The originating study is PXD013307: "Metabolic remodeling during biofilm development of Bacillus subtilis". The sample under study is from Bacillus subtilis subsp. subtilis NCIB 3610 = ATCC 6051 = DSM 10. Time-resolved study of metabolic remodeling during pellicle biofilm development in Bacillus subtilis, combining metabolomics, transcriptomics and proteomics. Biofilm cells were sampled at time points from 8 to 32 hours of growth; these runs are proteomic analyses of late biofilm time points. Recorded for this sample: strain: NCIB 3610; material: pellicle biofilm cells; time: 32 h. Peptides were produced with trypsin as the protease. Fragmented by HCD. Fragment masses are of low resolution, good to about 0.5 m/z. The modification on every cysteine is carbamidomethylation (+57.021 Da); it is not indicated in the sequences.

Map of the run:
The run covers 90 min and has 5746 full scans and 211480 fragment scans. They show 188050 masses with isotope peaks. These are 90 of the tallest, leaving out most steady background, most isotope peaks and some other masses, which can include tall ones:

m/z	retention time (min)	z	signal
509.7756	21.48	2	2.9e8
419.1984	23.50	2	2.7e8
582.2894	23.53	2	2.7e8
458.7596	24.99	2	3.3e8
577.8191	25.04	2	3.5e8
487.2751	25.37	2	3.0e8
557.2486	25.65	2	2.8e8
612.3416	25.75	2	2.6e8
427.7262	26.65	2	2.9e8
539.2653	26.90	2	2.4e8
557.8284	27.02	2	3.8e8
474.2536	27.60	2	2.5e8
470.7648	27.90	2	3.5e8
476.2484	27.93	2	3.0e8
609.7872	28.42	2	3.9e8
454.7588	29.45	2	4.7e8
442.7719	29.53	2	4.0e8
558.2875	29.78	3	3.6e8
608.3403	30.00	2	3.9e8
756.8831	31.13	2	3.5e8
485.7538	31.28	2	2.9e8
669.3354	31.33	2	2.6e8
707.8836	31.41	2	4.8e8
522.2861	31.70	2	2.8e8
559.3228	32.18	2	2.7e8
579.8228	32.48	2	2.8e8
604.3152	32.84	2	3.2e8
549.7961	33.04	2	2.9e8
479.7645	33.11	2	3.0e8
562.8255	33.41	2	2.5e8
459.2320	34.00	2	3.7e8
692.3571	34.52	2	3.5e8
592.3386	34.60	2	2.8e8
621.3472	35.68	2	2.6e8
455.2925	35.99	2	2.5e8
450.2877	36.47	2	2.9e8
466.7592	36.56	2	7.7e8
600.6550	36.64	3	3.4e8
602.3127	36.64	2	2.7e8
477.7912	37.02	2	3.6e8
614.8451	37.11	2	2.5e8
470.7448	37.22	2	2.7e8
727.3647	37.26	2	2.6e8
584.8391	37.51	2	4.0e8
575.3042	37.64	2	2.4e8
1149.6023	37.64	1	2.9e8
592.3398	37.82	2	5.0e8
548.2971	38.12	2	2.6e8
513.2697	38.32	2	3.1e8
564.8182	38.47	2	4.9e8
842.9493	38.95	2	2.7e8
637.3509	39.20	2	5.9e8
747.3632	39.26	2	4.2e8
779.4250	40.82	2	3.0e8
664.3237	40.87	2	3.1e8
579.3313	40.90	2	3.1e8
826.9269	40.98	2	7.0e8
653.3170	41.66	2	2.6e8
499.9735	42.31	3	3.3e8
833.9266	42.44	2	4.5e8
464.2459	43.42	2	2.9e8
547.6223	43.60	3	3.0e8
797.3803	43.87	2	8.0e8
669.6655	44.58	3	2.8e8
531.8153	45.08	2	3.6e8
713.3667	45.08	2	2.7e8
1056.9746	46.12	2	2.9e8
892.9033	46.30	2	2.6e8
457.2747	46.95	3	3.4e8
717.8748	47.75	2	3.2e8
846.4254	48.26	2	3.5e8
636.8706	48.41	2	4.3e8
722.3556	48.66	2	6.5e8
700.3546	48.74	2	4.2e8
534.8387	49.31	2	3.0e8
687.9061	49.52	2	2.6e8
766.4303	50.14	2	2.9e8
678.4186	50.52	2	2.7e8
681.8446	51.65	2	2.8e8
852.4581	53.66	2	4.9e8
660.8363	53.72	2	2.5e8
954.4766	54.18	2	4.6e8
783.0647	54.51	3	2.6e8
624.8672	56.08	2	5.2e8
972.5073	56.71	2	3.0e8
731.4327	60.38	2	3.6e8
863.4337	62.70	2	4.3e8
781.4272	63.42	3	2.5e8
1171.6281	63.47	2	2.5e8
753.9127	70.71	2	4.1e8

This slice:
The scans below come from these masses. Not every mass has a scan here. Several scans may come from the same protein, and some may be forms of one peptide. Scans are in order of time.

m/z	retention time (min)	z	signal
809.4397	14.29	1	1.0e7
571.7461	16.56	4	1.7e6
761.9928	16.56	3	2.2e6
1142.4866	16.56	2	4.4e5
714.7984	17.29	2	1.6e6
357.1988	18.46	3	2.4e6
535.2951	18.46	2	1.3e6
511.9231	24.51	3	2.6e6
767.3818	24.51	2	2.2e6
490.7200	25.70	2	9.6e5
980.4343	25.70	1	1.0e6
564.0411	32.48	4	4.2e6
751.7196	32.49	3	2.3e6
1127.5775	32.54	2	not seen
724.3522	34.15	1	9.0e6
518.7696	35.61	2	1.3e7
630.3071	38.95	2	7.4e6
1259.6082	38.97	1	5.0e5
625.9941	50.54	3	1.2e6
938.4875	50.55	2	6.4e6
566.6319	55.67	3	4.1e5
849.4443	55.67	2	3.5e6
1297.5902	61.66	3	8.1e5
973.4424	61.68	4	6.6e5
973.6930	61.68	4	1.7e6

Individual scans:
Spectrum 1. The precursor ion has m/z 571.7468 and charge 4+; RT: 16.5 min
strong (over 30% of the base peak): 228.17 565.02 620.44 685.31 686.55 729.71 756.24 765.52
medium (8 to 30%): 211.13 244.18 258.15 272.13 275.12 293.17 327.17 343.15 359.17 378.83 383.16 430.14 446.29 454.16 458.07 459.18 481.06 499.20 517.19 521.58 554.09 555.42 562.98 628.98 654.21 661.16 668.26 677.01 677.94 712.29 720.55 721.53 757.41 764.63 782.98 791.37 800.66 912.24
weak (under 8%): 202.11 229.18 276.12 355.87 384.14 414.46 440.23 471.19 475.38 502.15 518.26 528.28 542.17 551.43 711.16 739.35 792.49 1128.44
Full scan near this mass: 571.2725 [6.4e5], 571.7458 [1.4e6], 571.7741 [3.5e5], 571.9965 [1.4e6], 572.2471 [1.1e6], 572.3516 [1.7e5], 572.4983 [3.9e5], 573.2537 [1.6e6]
Assignments: 293.17 is y2 +HH, 430.14 is y3 +H, 517.19 is y4 +S, 654.21 is y5 +H, 912.24 is y7 +EE, 1128.44 is y9 +SE, 565.02 is y9++, 628.98 is y10++ +Q, 729.71 is y12++ +SN, 764.63 is y13++ +A, 800.66 is y14++ +A, 228.17 is b2 +VQ, 327.17 is b3 +V, 499.20 is b5 +GD, 685.31 is b7 +AD, 756.24 is b8 +A, 378.83 is b8++, 275.12 is y2-H2O, 791.37 is y14-H2O++, 211.13 is b2-NH3, 668.26 is b7-NH3, 739.35 is b8-NH3, 677.94 is b14-H2O++, 471.19 is a5, 542.17 is a6, 686.55 is y19+++ or b14++, 757.41 is b8 isotope
Possible identities:
* VQVGDADAASNQSEEEHSHHH: 0.99

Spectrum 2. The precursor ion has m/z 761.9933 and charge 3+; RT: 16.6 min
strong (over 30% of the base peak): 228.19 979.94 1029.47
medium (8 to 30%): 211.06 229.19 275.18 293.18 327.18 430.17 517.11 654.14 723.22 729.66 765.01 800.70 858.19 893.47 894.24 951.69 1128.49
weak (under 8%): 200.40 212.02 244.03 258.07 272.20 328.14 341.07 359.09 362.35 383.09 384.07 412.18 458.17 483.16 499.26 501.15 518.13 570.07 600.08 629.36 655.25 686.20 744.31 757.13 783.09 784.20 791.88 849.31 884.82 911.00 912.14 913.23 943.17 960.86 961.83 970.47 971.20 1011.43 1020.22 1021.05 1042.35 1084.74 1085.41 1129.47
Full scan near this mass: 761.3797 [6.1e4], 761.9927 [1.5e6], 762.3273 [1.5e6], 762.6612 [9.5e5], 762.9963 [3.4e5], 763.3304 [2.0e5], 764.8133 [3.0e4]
Same neutral mass as scan 1, at another charge and at about the same time. Shared peaks include that scan's y2, y3, y4, y5, y9, y12++, y13++ and y14++.
Assignments: 293.18 is y2 +HH, 430.17 is y3 +H, 517.11 is y4 +S, 654.14 is y5 +H, 1128.49 is y9, 729.66 is y12++ +SNQ, 765.01 is y13++ +A, 800.70 is y14++ +A, 858.19 is y15++ +D, 893.47 is y16++ +A, 228.19 is b2 +VQ, 327.18 is b3 +V, 275.18 is y2-H2O, 412.18 is y3-H2O, 211.06 is b2-NH3, 518.13 is y4 isotope, 655.25 is y5 isotope, 1129.47 is y9 isotope
Possible identities:
* VQVGDADAASNQSEEEHSHHH: 0.99

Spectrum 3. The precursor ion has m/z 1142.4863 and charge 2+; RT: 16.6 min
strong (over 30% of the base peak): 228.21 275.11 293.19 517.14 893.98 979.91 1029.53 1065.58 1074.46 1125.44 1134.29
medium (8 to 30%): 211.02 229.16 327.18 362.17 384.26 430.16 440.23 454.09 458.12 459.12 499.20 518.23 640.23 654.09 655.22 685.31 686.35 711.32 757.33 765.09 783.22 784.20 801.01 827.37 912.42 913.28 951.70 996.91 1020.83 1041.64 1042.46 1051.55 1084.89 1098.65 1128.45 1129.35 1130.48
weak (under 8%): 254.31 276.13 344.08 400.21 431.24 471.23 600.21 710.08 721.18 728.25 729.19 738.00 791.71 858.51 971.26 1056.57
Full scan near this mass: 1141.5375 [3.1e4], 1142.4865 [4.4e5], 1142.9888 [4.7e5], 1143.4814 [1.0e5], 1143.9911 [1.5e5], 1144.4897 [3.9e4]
Same neutral mass as scan 2, in a different charge state and at about the same time. Shared peaks include that scan's b2, b3, y2, y3, y4, y9 and y12++.
Assignments: 293.19 is y2 +HH, 430.16 is y3 +H, 517.14 is y4 +S, 783.22 is y6 +EH, 912.42 is y7 +E, 1128.45 is y9 +SE, 729.19 is y12++ +SNQ, 228.21 is b2 +VQ, 327.18 is b3 +V, 384.26 is b4 +G, 499.20 is b5 +D, 685.31 is b7 +AD, 827.37 is b9 +AA, 275.11 is y2-H2O, 211.02 is b2-NH3, 471.23 is a5, 728.25 is a8, 1134.29 is prec-NH3++, 431.24 is y3 isotope, 518.23 is y4 isotope, 784.20 is y6 isotope, 1129.35 is y9 isotope
Possible identities:
* VQVGDADAASNQSEEEHSHHH: 0.99

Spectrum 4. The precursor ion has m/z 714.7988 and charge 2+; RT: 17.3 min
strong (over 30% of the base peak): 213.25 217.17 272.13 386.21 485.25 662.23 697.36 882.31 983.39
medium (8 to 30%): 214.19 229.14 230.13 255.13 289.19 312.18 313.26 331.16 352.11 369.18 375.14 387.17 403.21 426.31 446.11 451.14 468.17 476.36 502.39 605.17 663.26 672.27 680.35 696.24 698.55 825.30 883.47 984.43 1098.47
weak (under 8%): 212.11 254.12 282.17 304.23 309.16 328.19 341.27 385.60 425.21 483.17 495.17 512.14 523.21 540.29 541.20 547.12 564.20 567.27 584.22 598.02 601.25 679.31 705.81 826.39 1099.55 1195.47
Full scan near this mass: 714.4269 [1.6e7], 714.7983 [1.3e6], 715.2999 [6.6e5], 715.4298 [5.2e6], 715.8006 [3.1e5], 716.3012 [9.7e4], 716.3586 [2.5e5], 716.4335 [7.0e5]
Assignments: 304.23 is y2 +ER, 375.14 is y3 +A, 476.36 is y4 +T, 605.17 is y5 +E, 662.23 is y6 +G, 825.30 is y7 +Y, 882.31 is y8 +G, 983.39 is y9 +T, 1098.47 is y10 +D, 217.17 is b2 +SE, 331.16 is b3 +N, 446.11 is b4 +D, 547.12 is b5 +T, 1195.47 is y11-NH3, 313.26 is b3-H2O, 705.81 is prec-H2O++, 663.26 is y6 isotope, 826.39 is y7 isotope, 883.47 is y8 isotope, 984.43 is y9 isotope, 1099.55 is y10 isotope
Possible identities:
* SENDTGYGETAER: 0.99

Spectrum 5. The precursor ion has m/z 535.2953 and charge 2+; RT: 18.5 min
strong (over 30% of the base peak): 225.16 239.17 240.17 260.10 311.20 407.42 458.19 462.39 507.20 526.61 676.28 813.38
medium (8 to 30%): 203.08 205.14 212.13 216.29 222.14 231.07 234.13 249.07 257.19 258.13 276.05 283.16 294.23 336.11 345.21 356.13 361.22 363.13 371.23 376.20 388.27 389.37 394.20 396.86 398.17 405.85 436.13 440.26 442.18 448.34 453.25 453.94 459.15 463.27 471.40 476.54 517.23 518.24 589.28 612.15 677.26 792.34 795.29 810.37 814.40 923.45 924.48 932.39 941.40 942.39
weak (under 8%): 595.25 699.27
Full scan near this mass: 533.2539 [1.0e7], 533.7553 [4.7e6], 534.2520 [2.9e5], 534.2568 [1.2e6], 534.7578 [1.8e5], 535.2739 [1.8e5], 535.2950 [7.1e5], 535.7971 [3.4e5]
Assignments: 260.10 is y2 +LK, 361.22 is y3 +T, 458.19 is y4 +P, 589.28 is y5 +M, 676.28 is y6 +S, 813.38 is y7 +H, 407.42 is y7++, 941.40 is y8 +Q, 471.40 is y8++, 257.19 is b2 +KQ, 394.20 is b3 +H, 612.15 is b5 +SM, 810.37 is b7 +PT, 923.45 is b8 +L, 440.26 is y4-H2O, 795.29 is y7-H2O, 376.20 is b3-H2O, 595.25 is b5-NH3, 792.34 is b7-H2O, 462.39 is b8++ or y8-H2O++, 526.61 is prec-H2O++, 459.15 is y4 isotope, 677.26 is y6 isotope, 814.40 is y7 isotope, 924.48 is b8 isotope, 942.39 is y8 isotope
Possible identities:
* KQHSMPTLK: 0.99

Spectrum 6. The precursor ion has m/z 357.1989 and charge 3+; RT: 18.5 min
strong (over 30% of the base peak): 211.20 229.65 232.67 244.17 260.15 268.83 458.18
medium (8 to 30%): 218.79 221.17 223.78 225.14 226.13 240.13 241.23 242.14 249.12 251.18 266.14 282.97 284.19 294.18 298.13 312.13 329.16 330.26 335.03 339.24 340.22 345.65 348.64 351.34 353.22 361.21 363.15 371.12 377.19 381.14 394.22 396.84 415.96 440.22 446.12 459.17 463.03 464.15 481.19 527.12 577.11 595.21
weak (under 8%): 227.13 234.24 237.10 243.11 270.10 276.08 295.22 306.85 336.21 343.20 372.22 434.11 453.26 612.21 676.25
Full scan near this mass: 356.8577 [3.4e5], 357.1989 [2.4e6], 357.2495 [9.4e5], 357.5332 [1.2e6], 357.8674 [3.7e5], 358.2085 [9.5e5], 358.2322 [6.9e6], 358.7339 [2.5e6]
Same neutral mass as scan 5, at another charge and at about the same time. The peaks in common include that scan's b3, b5, y2, y3, y4 and y6.
Assignments: 260.15 is y2 +LK, 361.21 is y3 +T, 458.18 is y4 +P, 229.65 is y4++, 676.25 is y6 +SM, 394.22 is b3 +KQH, 481.19 is b4 +S, 241.23 is b4++, 612.21 is b5 +M, 306.85 is b5++, 343.20 is y3-H2O, 240.13 is b2-NH3, 377.19 is b3-NH3, 351.34 is prec-H2O+++, 459.17 is y4 isotope
Possible identities:
* KQHSMPTLK: 0.98

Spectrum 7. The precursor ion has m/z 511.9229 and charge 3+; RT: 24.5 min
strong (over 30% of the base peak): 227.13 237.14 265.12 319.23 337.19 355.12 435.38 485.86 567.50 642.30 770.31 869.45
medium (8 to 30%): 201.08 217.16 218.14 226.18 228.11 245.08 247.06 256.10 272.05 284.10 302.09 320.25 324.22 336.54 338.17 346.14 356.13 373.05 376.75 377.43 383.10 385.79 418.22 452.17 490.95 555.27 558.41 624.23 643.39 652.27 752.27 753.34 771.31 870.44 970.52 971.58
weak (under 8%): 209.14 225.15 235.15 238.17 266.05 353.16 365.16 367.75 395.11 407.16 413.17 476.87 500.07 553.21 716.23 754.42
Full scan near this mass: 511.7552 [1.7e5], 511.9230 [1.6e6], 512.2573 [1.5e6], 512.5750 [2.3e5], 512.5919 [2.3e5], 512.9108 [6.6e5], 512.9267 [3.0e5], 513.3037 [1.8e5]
Assignments: 218.14 is y2 +AK, 319.23 is y3 +T, 418.22 is y4 +V, 555.27 is y5 +H, 642.30 is y6 +S, 770.31 is y7 +Q, 385.79 is y7++, 869.45 is y8 +V, 435.38 is y8++, 970.52 is y9 +T, 485.86 is y9++, 567.50 is y10++ +Y, 245.08 is b2 +ED, 302.09 is b3 +G, 753.34 is y7-NH3, 476.87 is y9-H2O++, 284.10 is b3-H2O, 201.08 is y2-NH3 or b4++, 383.10 is b4-H2O or b7++, 643.39 is y6 isotope, 754.42 is y7-NH3 isotope, 771.31 is y7 isotope, 870.44 is y8 isotope, 971.58 is y9 isotope
Possible identities:
* EDGVYTVQSHVTAK: 0.99

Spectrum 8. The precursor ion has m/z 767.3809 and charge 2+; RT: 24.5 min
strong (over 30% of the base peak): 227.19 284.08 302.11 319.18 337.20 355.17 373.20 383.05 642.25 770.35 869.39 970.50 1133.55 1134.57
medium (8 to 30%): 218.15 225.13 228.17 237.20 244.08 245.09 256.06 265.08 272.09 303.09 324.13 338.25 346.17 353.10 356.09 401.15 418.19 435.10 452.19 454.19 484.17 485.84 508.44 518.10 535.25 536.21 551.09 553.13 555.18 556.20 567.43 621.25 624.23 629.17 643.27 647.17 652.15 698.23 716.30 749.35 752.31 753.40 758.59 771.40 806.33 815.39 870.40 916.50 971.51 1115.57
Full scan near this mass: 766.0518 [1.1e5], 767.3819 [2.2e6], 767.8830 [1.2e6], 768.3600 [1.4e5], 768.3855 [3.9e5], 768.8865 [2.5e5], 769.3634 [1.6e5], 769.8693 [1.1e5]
Same neutral mass as scan 7, in a different charge state and at about the same time. Recurring here: scan 7's y4, y5, y6, y7, y8, y9, y9++ and y10++.
Assignments: 218.15 is y2 +AK, 319.18 is y3 +T, 418.19 is y4 +V, 555.18 is y5 +H, 642.25 is y6 +S, 770.35 is y7 +Q, 869.39 is y8 +V, 970.50 is y9 +T, 485.84 is y9++, 1133.55 is y10 +Y, 567.43 is y10++, 245.09 is b2 +ED, 302.11 is b3 +G, 401.15 is b4 +V, 1115.57 is y10-H2O, 284.08 is b3-H2O, 383.05 is b4-H2O, 647.17 is b6-H2O, 758.59 is prec-H2O++, 556.20 is y5 isotope, 643.27 is y6 isotope, 771.40 is y7 isotope, 870.40 is y8 isotope, 971.51 is y9 isotope, 1134.57 is y10 isotope
Possible identities:
* EDGVYTVQSHVTAK: 0.99

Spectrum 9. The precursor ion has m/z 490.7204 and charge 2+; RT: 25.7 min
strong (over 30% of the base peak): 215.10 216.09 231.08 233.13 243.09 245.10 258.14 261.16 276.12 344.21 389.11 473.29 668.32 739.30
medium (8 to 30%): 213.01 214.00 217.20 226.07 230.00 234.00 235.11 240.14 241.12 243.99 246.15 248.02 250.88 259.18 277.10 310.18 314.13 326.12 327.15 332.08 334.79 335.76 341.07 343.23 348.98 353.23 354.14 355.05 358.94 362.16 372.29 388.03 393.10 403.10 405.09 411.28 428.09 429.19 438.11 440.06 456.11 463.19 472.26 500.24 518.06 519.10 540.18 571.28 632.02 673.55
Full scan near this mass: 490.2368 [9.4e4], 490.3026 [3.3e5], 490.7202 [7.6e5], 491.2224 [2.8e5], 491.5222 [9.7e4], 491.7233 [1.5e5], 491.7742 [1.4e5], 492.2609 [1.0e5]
Assignments: 248.02 is y2 +ND, 348.98 is y3 +T, 463.19 is y4 +N, 261.16 is b2 +LF, 389.11 is b3 +Q, 243.09 is b2-H2O, 372.29 is b3-NH3, 500.24 is b4-H2O, 233.13 is a2
Possible identities:
* LFQENTND: 0.95

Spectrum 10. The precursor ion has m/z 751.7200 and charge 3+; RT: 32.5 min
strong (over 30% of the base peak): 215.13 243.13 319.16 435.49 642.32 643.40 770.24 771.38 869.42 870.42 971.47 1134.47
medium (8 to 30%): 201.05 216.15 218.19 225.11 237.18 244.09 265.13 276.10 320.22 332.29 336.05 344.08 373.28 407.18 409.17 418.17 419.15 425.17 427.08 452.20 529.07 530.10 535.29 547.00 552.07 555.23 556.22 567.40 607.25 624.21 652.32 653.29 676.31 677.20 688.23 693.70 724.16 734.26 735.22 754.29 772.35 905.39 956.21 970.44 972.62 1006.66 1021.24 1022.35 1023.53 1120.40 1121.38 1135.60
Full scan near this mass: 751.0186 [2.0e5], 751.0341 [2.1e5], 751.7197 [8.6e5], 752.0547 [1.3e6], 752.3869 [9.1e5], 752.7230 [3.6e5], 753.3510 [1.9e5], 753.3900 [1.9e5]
Against scan 8, this peptide measures about 719.39 Da heavier. The peaks in common include that scan's y3, y4, y5, y6, y7, y8, y9 and y10++. Shifted by that mass: that scan's b4 to 1120.40 (b10 here).
Assignments: 218.19 is y2 +AK, 319.16 is y3 +T, 418.17 is y4 +V, 555.23 is y5 +H, 642.32 is y6 +S, 770.24 is y7 +Q, 869.42 is y8 +V, 435.49 is y8++, 970.44 is y9 +T, 567.40 is y10++ +Y, 905.39 is y16++, 243.13 is b2 +LE, 344.08 is b3 +T, 1120.40 is b10, 201.05 is y2-NH3, 225.11 is b2-H2O, 215.13 is a2
Possible identities:
* LETTFKEDGVYTVQSHVTAK: 0.99

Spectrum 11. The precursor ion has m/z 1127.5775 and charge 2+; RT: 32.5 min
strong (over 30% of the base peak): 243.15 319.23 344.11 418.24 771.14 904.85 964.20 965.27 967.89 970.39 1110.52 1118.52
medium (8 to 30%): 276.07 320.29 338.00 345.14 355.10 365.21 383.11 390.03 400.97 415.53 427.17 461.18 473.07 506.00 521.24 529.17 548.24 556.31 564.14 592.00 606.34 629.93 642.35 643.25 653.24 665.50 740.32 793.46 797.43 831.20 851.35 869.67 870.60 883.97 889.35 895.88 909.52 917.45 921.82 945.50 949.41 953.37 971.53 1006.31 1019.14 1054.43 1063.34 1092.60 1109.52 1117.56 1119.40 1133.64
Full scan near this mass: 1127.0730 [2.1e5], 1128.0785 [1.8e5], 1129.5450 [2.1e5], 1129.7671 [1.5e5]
Assignments: 319.23 is y3 +TAK, 418.24 is y4 +V, 642.35 is y6 +SH, 869.67 is y8 +VQ, 970.39 is y9 +T, 1133.64 is y10 +Y, 904.85 is y16++, 243.15 is b2 +LE, 344.11 is b3 +T, 964.20 is b8, 967.89 is b17++, 427.17 is b4-H2O, 1118.52 is prec-H2O++, 971.53 is y9 isotope
Possible identities:
* LETTFKEDGVYTVQSHVTAK via the M+1 peak: 0.99

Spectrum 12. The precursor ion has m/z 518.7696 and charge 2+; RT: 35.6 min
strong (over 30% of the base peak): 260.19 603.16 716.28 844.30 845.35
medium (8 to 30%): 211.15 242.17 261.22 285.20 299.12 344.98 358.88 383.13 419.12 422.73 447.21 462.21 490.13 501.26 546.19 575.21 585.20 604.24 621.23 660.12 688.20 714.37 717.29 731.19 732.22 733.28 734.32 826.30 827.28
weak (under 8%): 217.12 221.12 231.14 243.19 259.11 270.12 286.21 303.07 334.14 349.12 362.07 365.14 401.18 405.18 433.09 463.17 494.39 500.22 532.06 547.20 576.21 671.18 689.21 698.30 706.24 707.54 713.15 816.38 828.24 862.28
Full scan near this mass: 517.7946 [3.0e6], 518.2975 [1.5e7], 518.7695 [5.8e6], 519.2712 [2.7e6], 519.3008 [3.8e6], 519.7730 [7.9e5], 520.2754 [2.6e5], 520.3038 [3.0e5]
Assignments: no assignments
Possible identities: not identified

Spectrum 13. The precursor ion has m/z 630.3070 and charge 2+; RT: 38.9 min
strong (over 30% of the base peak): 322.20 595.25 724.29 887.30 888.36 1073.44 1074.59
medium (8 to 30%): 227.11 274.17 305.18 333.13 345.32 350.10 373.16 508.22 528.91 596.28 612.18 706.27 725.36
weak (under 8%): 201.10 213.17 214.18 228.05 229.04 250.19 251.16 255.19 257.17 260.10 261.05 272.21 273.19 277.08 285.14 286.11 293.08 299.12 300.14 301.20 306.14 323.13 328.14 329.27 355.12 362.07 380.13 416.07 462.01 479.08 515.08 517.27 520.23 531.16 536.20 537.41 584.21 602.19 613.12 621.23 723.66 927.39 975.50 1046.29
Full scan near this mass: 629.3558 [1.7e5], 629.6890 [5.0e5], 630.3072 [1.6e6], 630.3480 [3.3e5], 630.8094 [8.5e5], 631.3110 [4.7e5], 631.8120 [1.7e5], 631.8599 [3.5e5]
Assignments: 274.17 is y2 +VR, 508.22 is y4 +YA, 595.25 is y5 +S, 724.29 is y6 +E, 887.30 is y7 +Y, 1073.44 is y8 +W, 373.16 is b3 +SVW, 536.20 is b4 +Y, 257.17 is y2-NH3, 328.14 is y3-NH3, 706.27 is y6-H2O, 355.12 is b3-H2O, 345.32 is y3 or a3, 621.23 is prec-H2O++, 596.28 is y5 isotope, 725.36 is y6 isotope, 888.36 is y7 isotope, 1074.59 is y8 isotope
Possible identities:
* SVWYESYAVR: 0.99

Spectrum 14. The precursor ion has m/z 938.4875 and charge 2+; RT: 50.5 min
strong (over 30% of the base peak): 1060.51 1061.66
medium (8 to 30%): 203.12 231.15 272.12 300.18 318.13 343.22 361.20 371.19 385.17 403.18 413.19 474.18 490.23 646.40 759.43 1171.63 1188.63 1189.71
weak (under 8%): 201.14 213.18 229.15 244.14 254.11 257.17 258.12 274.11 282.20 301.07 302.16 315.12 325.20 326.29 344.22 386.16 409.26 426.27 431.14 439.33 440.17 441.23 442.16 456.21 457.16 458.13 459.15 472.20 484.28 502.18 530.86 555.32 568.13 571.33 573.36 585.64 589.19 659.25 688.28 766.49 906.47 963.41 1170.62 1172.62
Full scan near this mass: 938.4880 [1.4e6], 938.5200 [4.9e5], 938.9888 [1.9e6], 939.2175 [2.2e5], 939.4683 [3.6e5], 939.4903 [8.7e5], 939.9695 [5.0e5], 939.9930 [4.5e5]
Assignments: 274.11 is y2 +VR, 361.20 is y3 +S, 490.23 is y4 +E, 589.19 is y5 +V, 646.40 is y6 +G, 759.43 is y7 +L, 906.47 is y8 +F, 1060.51 is y10 +PG, 530.86 is y10++, 1188.63 is y11 +Q, 231.15 is b2 +MV, 318.13 is b3 +S, 431.14 is b4 +L, 502.18 is b5 +A, 573.36 is b6 +A, 688.28 is b7 +D, 257.17 is y2-NH3, 343.22 is y3-H2O, 472.20 is y4-H2O, 571.33 is y5-H2O, 1170.62 is y11-H2O, 1171.63 is y11-NH3, 213.18 is b2-H2O, 300.18 is b3-H2O, 413.19 is b4-H2O, 484.28 is b5-H2O, 555.32 is b6-H2O, 203.12 is a2, 403.18 is a4, 474.18 is a5, 1061.66 is y10 isotope, 1172.62 is y11-NH3 isotope, 1189.71 is y11 isotope
Possible identities:
* MVSLAADQPGFLGVESVR: 0.99

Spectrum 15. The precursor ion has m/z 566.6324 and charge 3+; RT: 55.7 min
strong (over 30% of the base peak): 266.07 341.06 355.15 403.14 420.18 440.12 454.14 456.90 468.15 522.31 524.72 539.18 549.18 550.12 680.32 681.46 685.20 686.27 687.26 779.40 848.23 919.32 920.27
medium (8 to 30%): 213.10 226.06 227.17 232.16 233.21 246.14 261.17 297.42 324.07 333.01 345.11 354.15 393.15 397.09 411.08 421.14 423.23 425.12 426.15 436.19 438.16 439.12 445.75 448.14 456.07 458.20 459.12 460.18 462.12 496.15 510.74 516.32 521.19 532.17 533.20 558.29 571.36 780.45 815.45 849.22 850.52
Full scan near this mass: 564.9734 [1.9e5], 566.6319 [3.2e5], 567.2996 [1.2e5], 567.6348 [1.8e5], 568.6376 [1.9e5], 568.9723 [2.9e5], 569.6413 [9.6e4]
Assignments: 246.14 is y2 +VK, 333.01 is y3 +S, 420.18 is y4 +S, 680.32 is y6 +IF, 779.40 is y7 +V, 850.52 is y8 +A, 686.27 is y12++, 425.12 is b4, 522.31 is b5 +P, 685.20 is b6 +Y, 848.23 is b7 +Y, 919.32 is b8 +A, 397.09 is a4, 780.45 is y7 isotope
Possible identities:
* TPEPPYYAVIFSSVK: 0.99

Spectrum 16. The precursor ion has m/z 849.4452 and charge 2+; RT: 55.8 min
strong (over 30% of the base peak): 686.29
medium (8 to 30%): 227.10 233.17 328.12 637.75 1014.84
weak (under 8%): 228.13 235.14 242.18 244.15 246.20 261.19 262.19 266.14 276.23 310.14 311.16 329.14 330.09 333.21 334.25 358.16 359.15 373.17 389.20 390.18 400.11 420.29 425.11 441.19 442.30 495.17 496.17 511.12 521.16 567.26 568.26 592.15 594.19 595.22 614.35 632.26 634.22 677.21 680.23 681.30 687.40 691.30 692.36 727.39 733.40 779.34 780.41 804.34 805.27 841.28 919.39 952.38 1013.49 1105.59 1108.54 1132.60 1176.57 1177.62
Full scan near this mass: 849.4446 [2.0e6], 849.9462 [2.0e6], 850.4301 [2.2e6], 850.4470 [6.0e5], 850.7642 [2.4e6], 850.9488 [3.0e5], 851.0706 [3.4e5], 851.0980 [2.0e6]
The same neutral mass as scan 15, in a different charge state and at about the same time. Shared peaks include that scan's b4, b8, y2, y3, y4, y6, y7 and y12++.
Assignments: 246.20 is y2 +VK, 333.21 is y3 +S, 420.29 is y4 +S, 567.26 is y5 +F, 680.23 is y6 +I, 779.34 is y7 +V, 390.18 is y7++, 1013.49 is y9 +YA, 637.75 is y11++ +PY, 686.29 is y12++ +P, 328.12 is b3 +TPE, 425.11 is b4 +P, 919.39 is b8, 310.14 is b3-H2O
Possible identities:
* TPEPPYYAVIFSSVK: 0.99

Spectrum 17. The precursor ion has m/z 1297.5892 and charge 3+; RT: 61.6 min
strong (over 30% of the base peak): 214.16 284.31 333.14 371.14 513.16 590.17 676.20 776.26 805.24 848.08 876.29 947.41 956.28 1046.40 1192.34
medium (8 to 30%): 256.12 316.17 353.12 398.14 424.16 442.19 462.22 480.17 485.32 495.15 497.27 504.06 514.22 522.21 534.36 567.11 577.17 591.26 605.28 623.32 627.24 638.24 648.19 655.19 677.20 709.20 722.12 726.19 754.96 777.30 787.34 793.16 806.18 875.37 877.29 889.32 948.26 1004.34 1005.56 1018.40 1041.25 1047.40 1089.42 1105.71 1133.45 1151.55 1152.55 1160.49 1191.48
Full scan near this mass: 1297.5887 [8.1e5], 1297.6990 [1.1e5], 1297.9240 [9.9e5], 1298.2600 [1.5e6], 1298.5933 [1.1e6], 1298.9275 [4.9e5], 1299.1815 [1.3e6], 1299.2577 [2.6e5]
Assignments: 333.14 is y3 +GEK, 462.22 is y4 +E, 590.17 is y5 +K, 776.26 is y6 +W, 875.37 is y7 +V, 1004.34 is y8 +E, 1151.55 is y9 +F, 754.96 is y12++ +EVE, 848.08 is y14++ +AD, 1005.56 is y17++ +VTD, 1105.71 is y19++ +EA, 1191.48 is y21++ +GD, 214.16 is b2 +VN, 497.27 is b5 +PGE, 655.19 is b7 +SA, 726.19 is b8 +A, 889.32 is b9 +Y, 1018.40 is b10 +E, 1089.42 is b11 +A, 1160.49 is b12 +A, 1192.34 is b24++, 316.17 is y3-NH3, 1133.45 is y9-H2O, 480.17 is b5-NH3, 638.24 is b7-NH3, 709.20 is b8-NH3, 1041.25 is y18++ or b21++, 591.26 is y5 isotope, 777.30 is y6 isotope, 1152.55 is y9 isotope
Possible identities:
* VNPGESAAYEAAVSYGDEAVTDADEVEFEVWKEGEK: 0.99

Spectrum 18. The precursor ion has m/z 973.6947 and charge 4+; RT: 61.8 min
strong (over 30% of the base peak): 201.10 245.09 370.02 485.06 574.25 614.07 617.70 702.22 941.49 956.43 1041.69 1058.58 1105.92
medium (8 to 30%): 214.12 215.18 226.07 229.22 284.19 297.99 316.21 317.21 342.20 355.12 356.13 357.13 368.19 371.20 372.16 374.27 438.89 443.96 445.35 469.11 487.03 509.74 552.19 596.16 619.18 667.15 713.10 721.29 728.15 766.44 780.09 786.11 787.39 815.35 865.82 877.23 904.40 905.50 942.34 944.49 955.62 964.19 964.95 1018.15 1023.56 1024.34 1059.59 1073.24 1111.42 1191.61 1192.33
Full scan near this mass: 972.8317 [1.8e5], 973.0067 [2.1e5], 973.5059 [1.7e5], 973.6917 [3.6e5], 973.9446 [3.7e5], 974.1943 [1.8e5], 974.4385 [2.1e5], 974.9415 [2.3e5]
Assignments: 1105.92 is y19++, 1191.61 is y21++ +GD, 214.12 is b2 +VN, 368.19 is b4 +PG, 941.49 is b19++, 1041.69 is b21++ +VT, 316.21 is y3-NH3
Possible identities:
* VNPGESAAYEAAVSYGDEAVTDADEVEFEVWKEGEK via the M+1 peak: 0.50

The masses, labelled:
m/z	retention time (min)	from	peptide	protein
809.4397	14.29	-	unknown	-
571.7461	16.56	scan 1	VQVGDADAASNQSEEEHSHHH	ytkA
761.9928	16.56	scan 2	VQVGDADAASNQSEEEHSHHH	ytkA
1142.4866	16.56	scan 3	VQVGDADAASNQSEEEHSHHH	ytkA
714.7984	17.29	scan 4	SENDTGYGETAER	yqjZ
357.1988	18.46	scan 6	KQHSMPTLK	ytkA
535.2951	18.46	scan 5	KQHSMPTLK	ytkA
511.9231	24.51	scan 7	EDGVYTVQSHVTAK	ytkA
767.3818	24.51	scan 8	EDGVYTVQSHVTAK	ytkA
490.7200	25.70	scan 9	LFQENTND	yqjZ
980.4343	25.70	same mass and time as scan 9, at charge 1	LFQENTND	yqjZ
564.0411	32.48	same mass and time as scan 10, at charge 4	LETTFKEDGVYTVQSHVTAK	ytkA
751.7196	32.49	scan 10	LETTFKEDGVYTVQSHVTAK	ytkA
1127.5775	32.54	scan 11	LETTFKEDGVYTVQSHVTAK via the M+1 peak	ytkA
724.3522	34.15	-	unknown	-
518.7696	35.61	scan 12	unknown	-
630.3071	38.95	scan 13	SVWYESYAVR	yqjZ
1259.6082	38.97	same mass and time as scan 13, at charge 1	SVWYESYAVR	yqjZ
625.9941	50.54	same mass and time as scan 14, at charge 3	MVSLAADQPGFLGVESVR	yqjZ
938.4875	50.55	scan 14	MVSLAADQPGFLGVESVR	yqjZ
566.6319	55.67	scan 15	TPEPPYYAVIFSSVK	yqjZ
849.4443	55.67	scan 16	TPEPPYYAVIFSSVK	yqjZ
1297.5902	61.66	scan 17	VNPGESAAYEAAVSYGDEAVTDADEVEFEVWKEGEK	ytkA
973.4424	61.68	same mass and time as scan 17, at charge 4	VNPGESAAYEAAVSYGDEAVTDADEVEFEVWKEGEK	ytkA
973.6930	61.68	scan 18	VNPGESAAYEAAVSYGDEAVTDADEVEFEVWKEGEK via the M+1 peak (uncertain)	ytkA, if the peptide is right

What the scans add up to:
- Scans 1, 2, 3, 5, 6, 7, 8, 10, 11 and 17: 5 peptides of Uncharacterized protein YtkA (ytkA, P40768). These scans cover residues 44-79 and 96-145 of its 145 residues. Scan 18 may belong here too.
- Scans 4, 9, 13, 14, 15 and 16: 5 peptides of Uncharacterized protein YqjZ (yqjZ, P54563). These scans cover residues 8-53, 89-98 and 107-114 of its 114 residues.